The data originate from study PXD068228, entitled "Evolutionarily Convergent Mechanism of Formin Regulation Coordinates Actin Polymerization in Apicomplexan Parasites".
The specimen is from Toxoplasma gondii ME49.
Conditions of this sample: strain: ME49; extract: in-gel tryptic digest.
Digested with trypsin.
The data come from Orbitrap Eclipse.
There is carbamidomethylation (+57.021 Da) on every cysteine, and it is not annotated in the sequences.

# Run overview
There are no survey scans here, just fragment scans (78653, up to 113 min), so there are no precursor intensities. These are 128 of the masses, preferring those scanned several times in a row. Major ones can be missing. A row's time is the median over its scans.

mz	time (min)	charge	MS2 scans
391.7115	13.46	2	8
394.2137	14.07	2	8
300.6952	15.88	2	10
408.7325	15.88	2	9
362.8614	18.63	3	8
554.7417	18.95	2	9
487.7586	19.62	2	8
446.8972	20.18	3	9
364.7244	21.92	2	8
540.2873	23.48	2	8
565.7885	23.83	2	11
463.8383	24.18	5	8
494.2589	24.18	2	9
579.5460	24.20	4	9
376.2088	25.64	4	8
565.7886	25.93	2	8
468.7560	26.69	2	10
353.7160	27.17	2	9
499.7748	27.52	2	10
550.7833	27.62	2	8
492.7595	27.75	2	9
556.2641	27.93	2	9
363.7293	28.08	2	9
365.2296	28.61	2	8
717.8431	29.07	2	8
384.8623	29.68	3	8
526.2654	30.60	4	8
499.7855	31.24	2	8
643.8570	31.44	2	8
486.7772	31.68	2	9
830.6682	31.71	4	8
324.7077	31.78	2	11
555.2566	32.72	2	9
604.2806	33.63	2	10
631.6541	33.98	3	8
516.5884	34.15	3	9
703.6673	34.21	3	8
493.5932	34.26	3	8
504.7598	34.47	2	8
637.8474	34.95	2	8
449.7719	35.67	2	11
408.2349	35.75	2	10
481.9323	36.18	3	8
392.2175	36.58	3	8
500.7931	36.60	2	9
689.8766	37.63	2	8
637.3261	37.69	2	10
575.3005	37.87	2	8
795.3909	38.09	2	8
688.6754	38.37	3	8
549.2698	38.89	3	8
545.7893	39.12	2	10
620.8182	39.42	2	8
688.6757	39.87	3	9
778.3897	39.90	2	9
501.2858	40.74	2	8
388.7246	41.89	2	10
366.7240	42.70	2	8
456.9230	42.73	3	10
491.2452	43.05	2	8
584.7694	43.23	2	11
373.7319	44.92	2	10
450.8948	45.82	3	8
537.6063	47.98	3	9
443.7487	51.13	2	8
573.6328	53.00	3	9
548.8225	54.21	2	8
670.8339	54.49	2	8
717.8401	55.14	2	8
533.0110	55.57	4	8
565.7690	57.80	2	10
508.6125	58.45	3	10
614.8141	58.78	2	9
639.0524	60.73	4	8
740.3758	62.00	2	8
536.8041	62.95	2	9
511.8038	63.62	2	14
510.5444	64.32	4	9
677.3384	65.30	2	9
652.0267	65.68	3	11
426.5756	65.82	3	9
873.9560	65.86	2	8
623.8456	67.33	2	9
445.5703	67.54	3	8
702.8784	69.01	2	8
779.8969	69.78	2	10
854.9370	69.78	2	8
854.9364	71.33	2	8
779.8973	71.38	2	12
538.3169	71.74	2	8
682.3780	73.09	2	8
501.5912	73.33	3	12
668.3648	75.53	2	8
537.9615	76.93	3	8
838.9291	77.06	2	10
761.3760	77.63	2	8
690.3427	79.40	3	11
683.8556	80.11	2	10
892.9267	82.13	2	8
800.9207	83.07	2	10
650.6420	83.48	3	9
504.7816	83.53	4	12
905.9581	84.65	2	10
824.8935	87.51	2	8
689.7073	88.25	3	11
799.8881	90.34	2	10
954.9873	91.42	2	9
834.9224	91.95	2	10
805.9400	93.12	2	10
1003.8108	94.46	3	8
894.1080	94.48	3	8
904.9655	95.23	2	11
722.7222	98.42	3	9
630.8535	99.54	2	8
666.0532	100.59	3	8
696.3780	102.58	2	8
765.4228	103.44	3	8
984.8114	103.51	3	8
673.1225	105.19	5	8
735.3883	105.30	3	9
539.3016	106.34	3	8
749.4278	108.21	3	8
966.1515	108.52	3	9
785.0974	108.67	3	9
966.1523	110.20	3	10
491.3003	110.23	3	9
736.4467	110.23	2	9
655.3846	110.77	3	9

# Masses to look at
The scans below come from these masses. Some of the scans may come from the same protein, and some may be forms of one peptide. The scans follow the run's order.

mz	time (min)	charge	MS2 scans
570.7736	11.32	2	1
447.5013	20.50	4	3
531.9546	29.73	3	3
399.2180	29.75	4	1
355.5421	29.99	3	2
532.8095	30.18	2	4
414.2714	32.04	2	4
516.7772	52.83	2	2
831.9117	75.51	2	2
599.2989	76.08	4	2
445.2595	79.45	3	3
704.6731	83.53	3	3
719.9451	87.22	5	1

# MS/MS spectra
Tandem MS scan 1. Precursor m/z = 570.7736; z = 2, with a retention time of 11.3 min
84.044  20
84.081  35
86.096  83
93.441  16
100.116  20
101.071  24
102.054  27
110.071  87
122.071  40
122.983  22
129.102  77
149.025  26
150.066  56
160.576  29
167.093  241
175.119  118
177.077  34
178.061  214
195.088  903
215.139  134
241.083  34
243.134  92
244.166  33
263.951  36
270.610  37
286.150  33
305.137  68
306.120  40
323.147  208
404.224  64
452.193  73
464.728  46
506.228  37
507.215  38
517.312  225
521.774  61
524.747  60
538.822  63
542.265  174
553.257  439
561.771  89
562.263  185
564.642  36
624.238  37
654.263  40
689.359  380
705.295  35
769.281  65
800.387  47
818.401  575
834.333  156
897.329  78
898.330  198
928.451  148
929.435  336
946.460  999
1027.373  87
Rank 1: GHQEGDITQR [99%]
From: Polypeptide n-acetylgalactosaminyltransferase 12, putative (TGME49_258770, A0A125YYQ7)
Ions assigned: 84.044: immonium E-18; 86.096: immonium L/I; 101.071: immonium Q; 102.054: immonium E; 110.071: immonium H; 167.093: a2; 175.119: y1; 177.077: b2-18; 195.088: b2; 215.139: internal-IT; 286.150: y2-17; 305.137: b3-18; 306.120: b3-17; 323.147: b3; 404.224: y3; 452.193: b4; 464.728: y8-18^2+; 517.312: y4; 542.265: y9^2+; 561.771: p-18^2+; 562.263: p-17^2+; 624.238: b6; 689.359: y6; 800.387: y7-18; 818.401: y7; 928.451: y8-18; 929.435: y8-17; 946.460: y8

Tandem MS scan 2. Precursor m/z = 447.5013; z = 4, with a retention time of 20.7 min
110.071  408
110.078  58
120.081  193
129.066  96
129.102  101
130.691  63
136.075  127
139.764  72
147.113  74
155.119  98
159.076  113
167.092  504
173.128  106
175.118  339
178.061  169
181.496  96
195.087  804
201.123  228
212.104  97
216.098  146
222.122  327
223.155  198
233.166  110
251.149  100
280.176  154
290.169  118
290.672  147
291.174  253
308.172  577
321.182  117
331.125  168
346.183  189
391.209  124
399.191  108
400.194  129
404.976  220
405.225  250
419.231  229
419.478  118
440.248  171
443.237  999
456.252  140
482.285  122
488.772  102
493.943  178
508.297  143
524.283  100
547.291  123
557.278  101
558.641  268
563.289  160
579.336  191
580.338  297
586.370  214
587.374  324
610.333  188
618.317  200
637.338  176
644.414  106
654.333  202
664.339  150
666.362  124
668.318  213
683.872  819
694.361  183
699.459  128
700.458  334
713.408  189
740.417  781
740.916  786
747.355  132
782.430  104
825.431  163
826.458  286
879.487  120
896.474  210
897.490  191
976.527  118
Rank 1: IGHIFSRPPKPNPGNR [99%]
From: Polypeptide n-acetylgalactosaminyltransferase 12, putative (TGME49_258770, A0A125YYQ7)
Ions assigned: 110.071: immonium H; 120.081: immonium F; 167.092: internal-GH-28; 175.118: y1; 195.087: internal-GH; 212.104: internal-PN; 222.122: y4^2+; 223.155: internal-HI-28; 251.149: internal-HI; 280.176: a3; 308.172: b3; 346.183: y3; 391.209: internal-FSR; 404.976: y14^4+; 405.225: y14^4+ iso1; 419.231: y15^4+; 419.478: y15^4+ iso1; 440.248: y8^2+; 443.237: y4; 456.252: y12^3+; 488.772: y9^2+; 493.943: y13^3+; 557.278: y5; 558.641: y15^3+; 610.333: y11^2+; 637.338: b6-18; 654.333: y6; 683.872: y12^2+; 740.417: y13^2+; 740.916: b14-18^2+; 782.430: y7; 879.487: y8; 976.527: y9

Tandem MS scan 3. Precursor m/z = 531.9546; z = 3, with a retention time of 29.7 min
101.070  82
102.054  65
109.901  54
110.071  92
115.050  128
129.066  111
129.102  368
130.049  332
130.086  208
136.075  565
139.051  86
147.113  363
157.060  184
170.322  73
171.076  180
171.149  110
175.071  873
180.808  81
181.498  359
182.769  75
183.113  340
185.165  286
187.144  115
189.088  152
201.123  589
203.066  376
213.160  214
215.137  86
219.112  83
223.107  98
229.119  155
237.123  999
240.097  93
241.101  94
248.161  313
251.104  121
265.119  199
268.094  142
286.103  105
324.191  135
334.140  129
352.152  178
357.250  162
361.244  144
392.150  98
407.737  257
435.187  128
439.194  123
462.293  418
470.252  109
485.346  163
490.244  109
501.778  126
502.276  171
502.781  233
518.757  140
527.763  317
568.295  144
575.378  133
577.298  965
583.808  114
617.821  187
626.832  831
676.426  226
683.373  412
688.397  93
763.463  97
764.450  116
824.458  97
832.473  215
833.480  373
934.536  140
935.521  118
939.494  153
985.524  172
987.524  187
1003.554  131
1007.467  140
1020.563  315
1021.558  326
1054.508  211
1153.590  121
Rank 1: EVIVVDDHSDKPIK [99%]
From: Polypeptide n-acetylgalactosaminyltransferase 12, putative (TGME49_258770, A0A125YYQ7)
Ions assigned: 102.054: a1; 110.071: immonium H; 129.102: y1-18; 130.086: y1-17; 147.113: y1; 201.123: a2; 229.119: b2; 324.191: b3-18; 357.250: y3; 470.252: y8^2+; 485.346: y4; 518.757: y9-18^2+; 527.763: y9^2+; 568.295: y10-18^2+; 577.298: y10^2+; 617.821: y11-18^2+; 626.832: y11^2+; 683.373: y12^2+; 824.458: y7; 939.494: y8; 1153.590: y10

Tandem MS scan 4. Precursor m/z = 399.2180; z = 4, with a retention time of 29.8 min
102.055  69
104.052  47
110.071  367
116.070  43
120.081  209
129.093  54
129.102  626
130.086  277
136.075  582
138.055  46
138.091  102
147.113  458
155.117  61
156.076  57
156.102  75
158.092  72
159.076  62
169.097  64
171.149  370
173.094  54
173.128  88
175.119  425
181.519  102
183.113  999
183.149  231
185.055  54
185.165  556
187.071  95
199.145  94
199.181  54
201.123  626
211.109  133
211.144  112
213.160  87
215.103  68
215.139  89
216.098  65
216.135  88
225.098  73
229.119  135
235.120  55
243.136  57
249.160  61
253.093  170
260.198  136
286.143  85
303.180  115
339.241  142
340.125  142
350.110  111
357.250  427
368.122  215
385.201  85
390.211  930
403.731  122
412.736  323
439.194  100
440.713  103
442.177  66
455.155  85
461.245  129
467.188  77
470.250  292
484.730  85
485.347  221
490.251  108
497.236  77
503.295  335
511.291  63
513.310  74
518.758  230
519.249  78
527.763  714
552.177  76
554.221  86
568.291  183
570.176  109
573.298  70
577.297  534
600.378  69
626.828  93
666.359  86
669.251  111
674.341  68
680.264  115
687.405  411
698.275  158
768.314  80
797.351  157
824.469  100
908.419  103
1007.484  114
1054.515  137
Same neutral mass as scan 3, at another charge and at about the same time. Recurring here: that scan's y1, y3, y4, y7, y8^2+, y9^2+, y10^2+ and y11^2+.
Rank 1: EVIVVDDHSDKPIK [99%]
From: Polypeptide n-acetylgalactosaminyltransferase 12, putative (TGME49_258770, A0A125YYQ7)
Ions assigned: 102.055: a1; 110.071: immonium H; 129.102: y1-18; 130.086: y1-17; 147.113: y1; 201.123: a2; 211.109: b2-18; 229.119: b2; 260.198: y2; 339.241: y3-18; 340.125: internal-DHS; 357.250: y3; 368.122: internal-DDH; 385.201: y10^3+; 403.731: y7-18^2+; 412.736: y7^2+; 455.155: internal-DDHS; 461.245: y8-18^2+; 467.188: internal-VDDH; 470.250: y8^2+; 485.347: y4; 518.758: y9-18^2+; 519.249: y9-17^2+; 527.763: y9^2+; 568.291: y10-18^2+; 577.297: y10^2+; 600.378: y5; 626.828: y11^2+; 687.405: y6; 824.469: y7; 1054.515: y9

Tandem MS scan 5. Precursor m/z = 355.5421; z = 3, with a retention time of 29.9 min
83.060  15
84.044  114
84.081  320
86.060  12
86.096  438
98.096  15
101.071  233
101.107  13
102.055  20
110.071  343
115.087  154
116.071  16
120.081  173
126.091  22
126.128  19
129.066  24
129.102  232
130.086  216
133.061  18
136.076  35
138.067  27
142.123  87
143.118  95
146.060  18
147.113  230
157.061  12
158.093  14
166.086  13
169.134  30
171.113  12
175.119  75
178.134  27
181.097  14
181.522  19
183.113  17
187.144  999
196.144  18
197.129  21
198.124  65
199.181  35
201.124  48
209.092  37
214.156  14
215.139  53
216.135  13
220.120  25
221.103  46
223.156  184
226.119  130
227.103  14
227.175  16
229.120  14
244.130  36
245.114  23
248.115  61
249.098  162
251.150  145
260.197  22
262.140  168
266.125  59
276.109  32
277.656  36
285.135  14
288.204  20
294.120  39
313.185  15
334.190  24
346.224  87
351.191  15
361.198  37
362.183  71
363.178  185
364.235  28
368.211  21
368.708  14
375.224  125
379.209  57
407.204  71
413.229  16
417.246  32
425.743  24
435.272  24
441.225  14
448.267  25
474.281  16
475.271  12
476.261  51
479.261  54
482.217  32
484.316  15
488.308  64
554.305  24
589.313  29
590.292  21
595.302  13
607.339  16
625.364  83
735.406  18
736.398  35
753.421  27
Rank 1: TLPQHILDK [99%]
From: Polypeptide n-acetylgalactosaminyltransferase 12, putative (TGME49_258770, A0A125YYQ7)
Ions assigned: 84.044: immonium Q-17; 84.081: immonium K-17; 86.096: immonium L/I; 101.071: immonium Q; 101.107: immonium K; 110.071: immonium H; 129.102: y1-18; 130.086: y1-17; 147.113: y1; 187.144: a2; 197.129: b2-18; 198.124: internal-PQ-28; 199.181: internal-IL-28; 201.124: internal-LD-28; 215.139: b2; 223.156: internal-HI-28; 226.119: internal-PQ; 227.175: internal-IL; 229.120: internal-LD; 244.130: y2-18; 245.114: y2-17; 251.150: internal-HI; 262.140: y2; 266.125: internal-QH; 313.185: y5^2+; 363.178: internal-PQH; 364.235: internal-HIL; 368.211: y6-18^2+; 368.708: y6-17^2+; 375.224: y3; 379.209: internal-QHI; 425.743: y7^2+; 476.261: internal-LPQH; 479.261: internal-HILD; 488.308: y4; 625.364: y5; 736.398: y6-17; 753.421: y6

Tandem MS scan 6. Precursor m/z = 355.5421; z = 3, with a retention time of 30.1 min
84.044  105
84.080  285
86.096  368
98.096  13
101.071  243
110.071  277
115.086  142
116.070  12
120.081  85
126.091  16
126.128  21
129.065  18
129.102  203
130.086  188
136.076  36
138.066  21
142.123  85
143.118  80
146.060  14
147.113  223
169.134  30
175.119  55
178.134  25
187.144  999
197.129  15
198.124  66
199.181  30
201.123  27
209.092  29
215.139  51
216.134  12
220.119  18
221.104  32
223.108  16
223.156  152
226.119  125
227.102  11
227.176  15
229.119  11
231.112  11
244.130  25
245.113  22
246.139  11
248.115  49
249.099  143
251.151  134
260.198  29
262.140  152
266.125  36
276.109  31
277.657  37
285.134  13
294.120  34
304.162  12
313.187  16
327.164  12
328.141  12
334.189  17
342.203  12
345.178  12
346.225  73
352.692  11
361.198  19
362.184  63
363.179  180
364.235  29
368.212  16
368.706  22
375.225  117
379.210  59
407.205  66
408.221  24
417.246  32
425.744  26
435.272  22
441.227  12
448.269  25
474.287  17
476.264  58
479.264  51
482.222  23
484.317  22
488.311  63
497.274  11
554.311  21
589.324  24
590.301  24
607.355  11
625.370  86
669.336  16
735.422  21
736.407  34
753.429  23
The same precursor as scan 5 and at about the same time. Recurring here: scan 5's y1, y2, y3, y4, y5, y5^2+, y6 and y7^2+.
Rank 1: TLPQHILDK [99%]
From: Polypeptide n-acetylgalactosaminyltransferase 12, putative (TGME49_258770, A0A125YYQ7)
Ions assigned: 84.044: immonium Q-17; 84.080: immonium K-17; 86.096: immonium L/I; 101.071: immonium Q; 110.071: immonium H; 129.102: y1-18; 130.086: y1-17; 147.113: y1; 187.144: a2; 197.129: b2-18; 198.124: internal-PQ-28; 199.181: internal-IL-28; 201.123: internal-LD-28; 215.139: b2; 223.156: internal-HI-28; 226.119: internal-PQ; 227.176: internal-IL; 229.119: internal-LD; 244.130: y2-18; 245.113: y2-17; 251.151: internal-HI; 262.140: y2; 266.125: internal-QH; 313.187: y5^2+; 342.203: internal-ILD; 363.179: internal-PQH; 364.235: internal-HIL; 368.212: y6-18^2+; 368.706: y6-17^2+; 375.225: y3; 379.210: internal-QHI; 425.744: y7^2+; 476.264: internal-LPQH; 479.264: internal-HILD; 488.311: y4; 607.355: y5-18; 625.370: y5; 735.422: y6-18; 736.407: y6-17; 753.429: y6

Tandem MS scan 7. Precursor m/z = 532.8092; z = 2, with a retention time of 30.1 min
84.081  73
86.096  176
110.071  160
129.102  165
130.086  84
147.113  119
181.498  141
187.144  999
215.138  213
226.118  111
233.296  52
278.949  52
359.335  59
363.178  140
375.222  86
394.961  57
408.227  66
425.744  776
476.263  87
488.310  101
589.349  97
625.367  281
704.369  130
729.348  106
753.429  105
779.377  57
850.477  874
Same neutral mass as scan 5, in a different charge state and at about the same time. Recurring here: scan 5's b2, y1, y3, y4, y5, y6 and y7^2+.
Rank 1: TLPQHILDK [99%]
From: Polypeptide n-acetylgalactosaminyltransferase 12, putative (TGME49_258770, A0A125YYQ7)
Ions assigned: 84.081: immonium K-17; 86.096: immonium L/I; 110.071: immonium H; 129.102: y1-18; 130.086: y1-17; 147.113: y1; 187.144: a2; 215.138: b2; 226.118: internal-PQ; 363.178: internal-PQH; 375.222: y3; 425.744: y7^2+; 476.263: internal-LPQH; 488.310: y4; 589.349: internal-PQHIL; 625.367: y5; 704.369: internal-PQHILD; 753.429: y6; 850.477: y7

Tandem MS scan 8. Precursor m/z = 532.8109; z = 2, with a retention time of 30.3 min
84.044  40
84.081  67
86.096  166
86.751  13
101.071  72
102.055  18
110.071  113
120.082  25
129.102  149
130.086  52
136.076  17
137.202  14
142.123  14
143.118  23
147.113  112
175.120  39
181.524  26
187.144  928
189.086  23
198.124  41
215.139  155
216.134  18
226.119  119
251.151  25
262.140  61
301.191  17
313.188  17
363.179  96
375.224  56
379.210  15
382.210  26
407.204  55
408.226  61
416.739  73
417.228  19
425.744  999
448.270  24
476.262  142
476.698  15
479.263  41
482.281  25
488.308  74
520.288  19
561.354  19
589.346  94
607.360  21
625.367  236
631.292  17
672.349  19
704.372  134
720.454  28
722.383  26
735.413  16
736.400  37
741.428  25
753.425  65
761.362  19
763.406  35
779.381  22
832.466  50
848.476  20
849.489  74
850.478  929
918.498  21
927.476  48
The same neutral mass as scan 5, in a different charge state and at about the same time. The peaks in common include that scan's y1, y2, y3, y4, y5, y5^2+, y6 and y7^2+.
Rank 1: TLPQHILDK [99%]
From: Polypeptide n-acetylgalactosaminyltransferase 12, putative (TGME49_258770, A0A125YYQ7)
Ions assigned: 84.044: immonium Q-17; 84.081: immonium K-17; 86.096: immonium L/I; 101.071: immonium Q; 110.071: immonium H; 129.102: y1-18; 130.086: y1-17; 147.113: y1; 187.144: a2; 198.124: internal-PQ-28; 215.139: b2; 226.119: internal-PQ; 251.151: internal-HI; 262.140: y2; 313.188: y5^2+; 363.179: internal-PQH; 375.224: y3; 379.210: internal-QHI; 416.739: y7-18^2+; 417.228: y7-17^2+; 425.744: y7^2+; 476.262: internal-LPQH; 479.263: internal-HILD; 482.281: y8^2+; 488.308: y4; 589.346: internal-PQHIL; 607.360: y5-18; 625.367: y5; 704.372: internal-PQHILD; 735.413: y6-18; 736.400: y6-17; 753.425: y6; 832.466: y7-18; 850.478: y7; 918.498: b8

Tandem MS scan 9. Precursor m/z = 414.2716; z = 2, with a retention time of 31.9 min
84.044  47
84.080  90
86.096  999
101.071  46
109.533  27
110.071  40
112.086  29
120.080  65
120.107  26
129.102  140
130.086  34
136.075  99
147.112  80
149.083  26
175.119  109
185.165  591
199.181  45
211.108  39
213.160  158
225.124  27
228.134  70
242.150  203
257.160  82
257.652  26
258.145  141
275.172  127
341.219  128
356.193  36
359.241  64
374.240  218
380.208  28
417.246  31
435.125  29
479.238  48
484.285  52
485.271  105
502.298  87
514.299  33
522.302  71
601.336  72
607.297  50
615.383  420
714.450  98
Rank 1: LVIQVQK [99%]
From: Polypeptide n-acetylgalactosaminyltransferase 12, putative (TGME49_258770, A0A125YYQ7)
Ions assigned: 84.044: immonium Q-17; 84.080: immonium K-17; 86.096: immonium L/I; 101.071: immonium Q; 129.102: y1-18; 130.086: y1-17; 147.112: y1; 185.165: a2; 213.160: b2; 228.134: internal-QV; 242.150: internal-IQ; 257.160: y2-18; 258.145: y2-17; 275.172: y2; 341.219: internal-VIQ; 356.193: internal-QVQ; 374.240: y3; 484.285: y4-18; 485.271: y4-17; 502.298: y4; 615.383: y5; 714.450: y6

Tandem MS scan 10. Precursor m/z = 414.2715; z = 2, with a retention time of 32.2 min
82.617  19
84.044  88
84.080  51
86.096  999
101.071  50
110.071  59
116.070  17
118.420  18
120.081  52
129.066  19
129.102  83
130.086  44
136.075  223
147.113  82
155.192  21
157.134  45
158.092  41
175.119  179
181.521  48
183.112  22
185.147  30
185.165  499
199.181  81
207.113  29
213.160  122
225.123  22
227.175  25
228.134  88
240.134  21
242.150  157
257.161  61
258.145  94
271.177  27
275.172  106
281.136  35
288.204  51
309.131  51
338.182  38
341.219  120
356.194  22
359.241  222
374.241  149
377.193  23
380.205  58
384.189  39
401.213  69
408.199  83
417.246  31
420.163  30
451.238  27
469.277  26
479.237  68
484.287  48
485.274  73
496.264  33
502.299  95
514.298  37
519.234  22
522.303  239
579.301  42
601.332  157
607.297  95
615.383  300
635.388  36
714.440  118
The same precursor as scan 9 and at about the same time. Shared peaks include that scan's b2, y1, y2, y3, y4 and y5.
Rank 1: LVIQVQK [99%]
From: Polypeptide n-acetylgalactosaminyltransferase 12, putative (TGME49_258770, A0A125YYQ7)
Ions assigned: 84.044: immonium Q-17; 84.080: immonium K-17; 86.096: immonium L/I; 101.071: immonium Q; 129.102: y1-18; 130.086: y1-17; 147.113: y1; 185.165: a2; 213.160: b2; 228.134: internal-QV; 242.150: internal-IQ; 257.161: y2-18; 258.145: y2-17; 275.172: y2; 341.219: internal-VIQ; 356.194: internal-QVQ; 374.241: y3; 469.277: internal-IQVQ; 484.287: y4-18; 485.274: y4-17; 502.299: y4; 615.383: y5

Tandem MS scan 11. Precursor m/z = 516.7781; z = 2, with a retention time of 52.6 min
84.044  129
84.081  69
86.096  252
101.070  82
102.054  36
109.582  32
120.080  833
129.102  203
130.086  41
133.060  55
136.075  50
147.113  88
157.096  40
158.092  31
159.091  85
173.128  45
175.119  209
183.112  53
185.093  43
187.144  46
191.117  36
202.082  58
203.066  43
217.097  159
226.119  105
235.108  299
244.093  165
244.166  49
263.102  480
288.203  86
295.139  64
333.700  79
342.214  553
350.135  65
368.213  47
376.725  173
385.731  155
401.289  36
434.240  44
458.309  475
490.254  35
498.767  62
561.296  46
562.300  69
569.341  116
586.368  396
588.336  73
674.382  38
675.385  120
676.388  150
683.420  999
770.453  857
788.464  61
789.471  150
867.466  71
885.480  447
Rank 1: FDSPQGLIR [99%]
From: Polypeptide n-acetylgalactosaminyltransferase 12, putative (TGME49_258770, A0A125YYQ7)
Ions assigned: 84.044: immonium Q-17; 86.096: immonium L/I; 101.070: immonium Q; 120.080: immonium F; 157.096: internal-SP-28; 158.092: y1-17; 175.119: y1; 185.093: internal-SP; 203.066: internal-DS; 226.119: internal-PQ; 235.108: a2; 263.102: b2; 288.203: y2; 333.700: y6-17^2+; 342.214: y6^2+; 350.135: b3; 376.725: y7-18^2+; 385.731: y7^2+; 401.289: y3; 434.240: y8-18^2+; 458.309: y4; 569.341: y5-17; 586.368: y5; 683.420: y6; 770.453: y7; 867.466: y8-18; 885.480: y8

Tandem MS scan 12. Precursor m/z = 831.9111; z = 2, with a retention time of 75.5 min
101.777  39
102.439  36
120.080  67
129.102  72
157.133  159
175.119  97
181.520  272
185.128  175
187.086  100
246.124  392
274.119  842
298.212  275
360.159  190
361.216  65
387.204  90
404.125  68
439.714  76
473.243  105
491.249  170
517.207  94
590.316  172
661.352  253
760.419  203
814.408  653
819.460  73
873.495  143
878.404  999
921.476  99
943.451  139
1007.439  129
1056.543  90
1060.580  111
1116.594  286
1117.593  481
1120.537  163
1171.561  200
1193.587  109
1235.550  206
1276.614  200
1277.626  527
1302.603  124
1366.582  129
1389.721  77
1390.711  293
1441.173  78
Rank 1: SWLCGGEIVAVQESK [99%]
From: Polypeptide n-acetylgalactosaminyltransferase 12, putative (TGME49_258770, A0A125YYQ7)
Ions assigned: 129.102: y1-18; 246.124: a2; 274.119: b2; 387.204: b3; 404.125: internal-CGGE; 473.243: y4-18; 491.249: y4; 590.316: y5; 661.352: y6; 760.419: y7; 873.495: y8; 1116.594: y11; 1276.614: y12; 1389.721: y13

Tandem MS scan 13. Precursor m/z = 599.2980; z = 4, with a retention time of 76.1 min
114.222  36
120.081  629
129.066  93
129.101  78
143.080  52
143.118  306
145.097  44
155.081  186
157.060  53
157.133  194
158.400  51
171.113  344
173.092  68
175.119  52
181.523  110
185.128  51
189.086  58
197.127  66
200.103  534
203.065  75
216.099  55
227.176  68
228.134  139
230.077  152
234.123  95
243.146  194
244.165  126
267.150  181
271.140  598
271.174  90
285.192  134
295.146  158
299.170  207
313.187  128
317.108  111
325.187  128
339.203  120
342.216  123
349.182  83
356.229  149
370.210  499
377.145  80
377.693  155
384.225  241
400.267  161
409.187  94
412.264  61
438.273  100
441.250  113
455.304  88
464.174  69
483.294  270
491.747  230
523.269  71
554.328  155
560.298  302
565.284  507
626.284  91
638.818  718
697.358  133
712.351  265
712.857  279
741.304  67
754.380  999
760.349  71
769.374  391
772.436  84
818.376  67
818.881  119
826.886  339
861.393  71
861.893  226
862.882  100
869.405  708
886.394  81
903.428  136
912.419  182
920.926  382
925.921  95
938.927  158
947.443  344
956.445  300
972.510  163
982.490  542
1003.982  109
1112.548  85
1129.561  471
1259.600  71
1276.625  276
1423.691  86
Rank 1: VAGAAIATSDNFFFLDGHCRPK [99%]
From: Polypeptide n-acetylgalactosaminyltransferase 12, putative (TGME49_258770, A0A125YYQ7)
Ions assigned: 120.081: immonium F; 129.066: internal-AG; 129.101: y1-18; 143.080: internal-AA; 143.118: a2; 145.097: internal-AT-28; 155.081: internal-AT-18; 157.133: internal-AI-28; 171.113: b2; 173.092: internal-AT; 185.128: internal-AI; 189.086: internal-TS; 200.103: internal-AGA; 203.065: internal-SD; 228.134: b3; 230.077: internal-DN; 244.165: y2; 267.150: internal-FF-28; 271.140: internal-AGAA; 271.174: a4; 295.146: internal-FF; 299.170: b4; 313.187: internal-GAAI; 317.108: internal-SDN; 342.216: a5; 349.182: y5^2+; 370.210: b5; 377.145: internal-DNF; 377.693: y6^2+; 400.267: y3; 409.187: internal-NFF; 483.294: b6; 491.747: y8^2+; 554.328: b7; 560.298: y4; 565.284: y9^2+; 638.818: y10^2+; 697.358: y5; 712.351: y11^2+; 712.857: y11^2+ iso1; 754.380: y6; 769.374: y12^2+; 818.376: y13-17^2+; 818.881: y13-17^2+ iso1; 826.886: y13^2+; 861.393: y14-18^2+; 861.893: y14-17^2+; 869.405: y7; 912.419: y15-17^2+; 920.926: y15^2+; 947.443: y16-18^2+; 956.445: y16^2+; 982.490: y8; 1003.982: y17-18^2+; 1112.548: y20^2+; 1129.561: y9; 1259.600: y10-17; 1276.625: y10; 1423.691: y11

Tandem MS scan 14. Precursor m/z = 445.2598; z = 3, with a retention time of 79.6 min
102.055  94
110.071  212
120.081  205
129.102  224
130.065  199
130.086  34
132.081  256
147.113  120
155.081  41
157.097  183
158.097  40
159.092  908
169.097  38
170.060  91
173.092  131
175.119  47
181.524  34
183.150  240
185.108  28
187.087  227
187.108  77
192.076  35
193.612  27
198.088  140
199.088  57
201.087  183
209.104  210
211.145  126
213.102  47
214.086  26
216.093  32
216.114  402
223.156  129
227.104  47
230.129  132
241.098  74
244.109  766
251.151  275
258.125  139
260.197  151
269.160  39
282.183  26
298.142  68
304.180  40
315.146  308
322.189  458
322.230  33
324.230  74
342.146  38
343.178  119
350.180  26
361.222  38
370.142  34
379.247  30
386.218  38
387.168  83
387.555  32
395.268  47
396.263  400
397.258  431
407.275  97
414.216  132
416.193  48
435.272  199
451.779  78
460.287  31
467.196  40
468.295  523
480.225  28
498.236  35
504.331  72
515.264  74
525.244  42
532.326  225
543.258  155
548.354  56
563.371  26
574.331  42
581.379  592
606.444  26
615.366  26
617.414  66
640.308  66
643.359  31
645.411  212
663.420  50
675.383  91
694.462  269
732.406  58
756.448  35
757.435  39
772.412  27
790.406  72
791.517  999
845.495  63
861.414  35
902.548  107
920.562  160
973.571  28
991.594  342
Rank 1: VGWAEPLLAHLK [99%]
From: Polypeptide n-acetylgalactosaminyltransferase 12, putative (TGME49_258770, A0A125YYQ7)
Ions assigned: 102.055: immonium E; 110.071: immonium H; 129.102: a2; 130.086: y1-17; 147.113: y1; 157.097: b2; 159.092: immonium W; 173.092: internal-AE-28; 183.150: internal-PL-28; 201.087: internal-AE; 209.104: internal-AH; 211.145: internal-PL; 216.114: internal-GW-28; 223.156: internal-HL-28; 227.104: internal-EP; 230.129: internal-WA-28; 244.109: internal-GW; 251.151: internal-HL; 258.125: internal-WA; 260.197: y2; 298.142: internal-AEP; 315.146: internal-GWA; 322.189: internal-LAH; 324.230: internal-PLL; 343.178: b3; 379.247: y3-18; 386.218: a4; 387.168: internal-WAE; 395.268: internal-PLLA; 396.263: y7^2+; 397.258: y3; 414.216: b4; 435.272: internal-LLAH; 451.779: y8-18^2+; 468.295: y4; 515.264: a5; 525.244: b5-18; 532.326: internal-PLLAH; 543.258: b5; 581.379: y5; 640.308: b6; 645.411: internal-PLLAHL; 694.462: y6; 791.517: y7; 902.548: y8-18; 920.562: y8; 991.594: y9

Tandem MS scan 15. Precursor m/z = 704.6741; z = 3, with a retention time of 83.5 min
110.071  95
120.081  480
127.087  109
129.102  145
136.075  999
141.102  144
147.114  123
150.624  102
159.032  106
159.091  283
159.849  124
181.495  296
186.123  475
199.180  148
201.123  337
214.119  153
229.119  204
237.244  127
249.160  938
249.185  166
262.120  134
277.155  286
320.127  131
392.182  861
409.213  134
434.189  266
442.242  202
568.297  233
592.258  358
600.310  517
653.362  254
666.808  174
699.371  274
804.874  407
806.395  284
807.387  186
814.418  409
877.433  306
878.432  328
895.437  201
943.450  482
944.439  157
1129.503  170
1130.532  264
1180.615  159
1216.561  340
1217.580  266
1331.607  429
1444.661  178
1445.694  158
Rank 1: IYDIYLDSWEDVGTHGTK [90%]
From: Polypeptide n-acetylgalactosaminyltransferase 12, putative (TGME49_258770, A0A125YYQ7)
Ions assigned: 110.071: immonium H; 129.102: y1-18; 136.075: immonium Y; 147.114: y1; 159.091: immonium W; 201.123: internal-DI-28; 229.119: internal-DI; 249.160: a2; 277.155: b2; 392.182: b3; 442.242: y4; 600.310: y6; 878.432: b7-18; 943.450: y9; 1216.561: y11; 1444.661: y13

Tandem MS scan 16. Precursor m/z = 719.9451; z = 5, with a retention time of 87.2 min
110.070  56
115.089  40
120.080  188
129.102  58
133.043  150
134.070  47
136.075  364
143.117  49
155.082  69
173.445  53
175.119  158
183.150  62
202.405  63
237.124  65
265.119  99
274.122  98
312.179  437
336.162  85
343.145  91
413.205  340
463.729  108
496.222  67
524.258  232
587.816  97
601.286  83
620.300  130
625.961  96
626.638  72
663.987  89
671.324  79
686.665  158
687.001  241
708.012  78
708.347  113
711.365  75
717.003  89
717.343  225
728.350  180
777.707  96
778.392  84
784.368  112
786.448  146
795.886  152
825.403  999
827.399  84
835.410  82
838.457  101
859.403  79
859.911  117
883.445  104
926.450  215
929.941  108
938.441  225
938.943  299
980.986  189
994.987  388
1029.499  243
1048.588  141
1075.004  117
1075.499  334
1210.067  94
Rank 1: GLLDHNFFHIEHEQTGLCLSSAYTPGFPDHR [90%]
From: Polypeptide n-acetylgalactosaminyltransferase 12, putative (TGME49_258770, A0A125YYQ7)
Ions assigned: 110.070: immonium H; 120.080: immonium F; 133.043: immonium C(cam); 136.075: immonium Y; 143.117: a2; 155.082: internal-PG; 175.119: y1; 237.124: internal-YT-28; 265.119: internal-YT; 274.122: internal-LC; 312.179: y2; 413.205: y7^2+; 463.729: y8^2+; 524.258: y4; 625.961: b16^3+; 671.324: y5; 717.003: b18^3+; 717.343: b18^3+ iso1; 728.350: y6; 825.403: y7; 859.403: b14^2+; 859.911: b14^2+ iso1; 926.450: y8; 929.941: b16-17^2+; 938.441: b16^2+; 938.943: b16^2+ iso1; 994.987: b17^2+; 1075.004: b18^2+; 1210.067: b21-17^2+

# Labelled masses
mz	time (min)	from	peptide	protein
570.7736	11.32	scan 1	GHQEGDITQR	Polypeptide n-acetylgalactosaminyltransferase 12, putative (A0A125YYQ7)
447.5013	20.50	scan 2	IGHIFSRPPKPNPGNR	Polypeptide n-acetylgalactosaminyltransferase 12, putative (A0A125YYQ7)
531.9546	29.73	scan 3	EVIVVDDHSDKPIK	Polypeptide n-acetylgalactosaminyltransferase 12, putative (A0A125YYQ7)
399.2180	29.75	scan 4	EVIVVDDHSDKPIK	Polypeptide n-acetylgalactosaminyltransferase 12, putative (A0A125YYQ7)
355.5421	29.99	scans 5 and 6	TLPQHILDK	Polypeptide n-acetylgalactosaminyltransferase 12, putative (A0A125YYQ7)
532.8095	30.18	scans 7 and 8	TLPQHILDK	Polypeptide n-acetylgalactosaminyltransferase 12, putative (A0A125YYQ7)
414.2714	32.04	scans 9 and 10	LVIQVQK	Polypeptide n-acetylgalactosaminyltransferase 12, putative (A0A125YYQ7)
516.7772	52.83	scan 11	FDSPQGLIR	Polypeptide n-acetylgalactosaminyltransferase 12, putative (A0A125YYQ7)
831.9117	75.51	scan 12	SWLCGGEIVAVQESK	Polypeptide n-acetylgalactosaminyltransferase 12, putative (A0A125YYQ7)
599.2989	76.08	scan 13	VAGAAIATSDNFFFLDGHCRPK	Polypeptide n-acetylgalactosaminyltransferase 12, putative (A0A125YYQ7)
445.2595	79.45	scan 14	VGWAEPLLAHLK	Polypeptide n-acetylgalactosaminyltransferase 12, putative (A0A125YYQ7)
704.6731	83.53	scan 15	IYDIYLDSWEDVGTHGTK	Polypeptide n-acetylgalactosaminyltransferase 12, putative (A0A125YYQ7)
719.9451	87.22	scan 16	GLLDHNFFHIEHEQTGLCLSSAYTPGFPDHR	Polypeptide n-acetylgalactosaminyltransferase 12, putative (A0A125YYQ7)

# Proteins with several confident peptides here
- Scans 1, 2, 3, 4, 5, 6, 7, 8, 9, 10, 11, 12, 13, 14, 15 and 16: 11 peptides of Polypeptide n-acetylgalactosaminyltransferase 12, putative (TGME49_258770, A0A125YYQ7). These scans cover residues 185-198, 204-212, 218-226, 229-262, 273-290, 348-385, 411-420 and 448-478 of its 692 residues.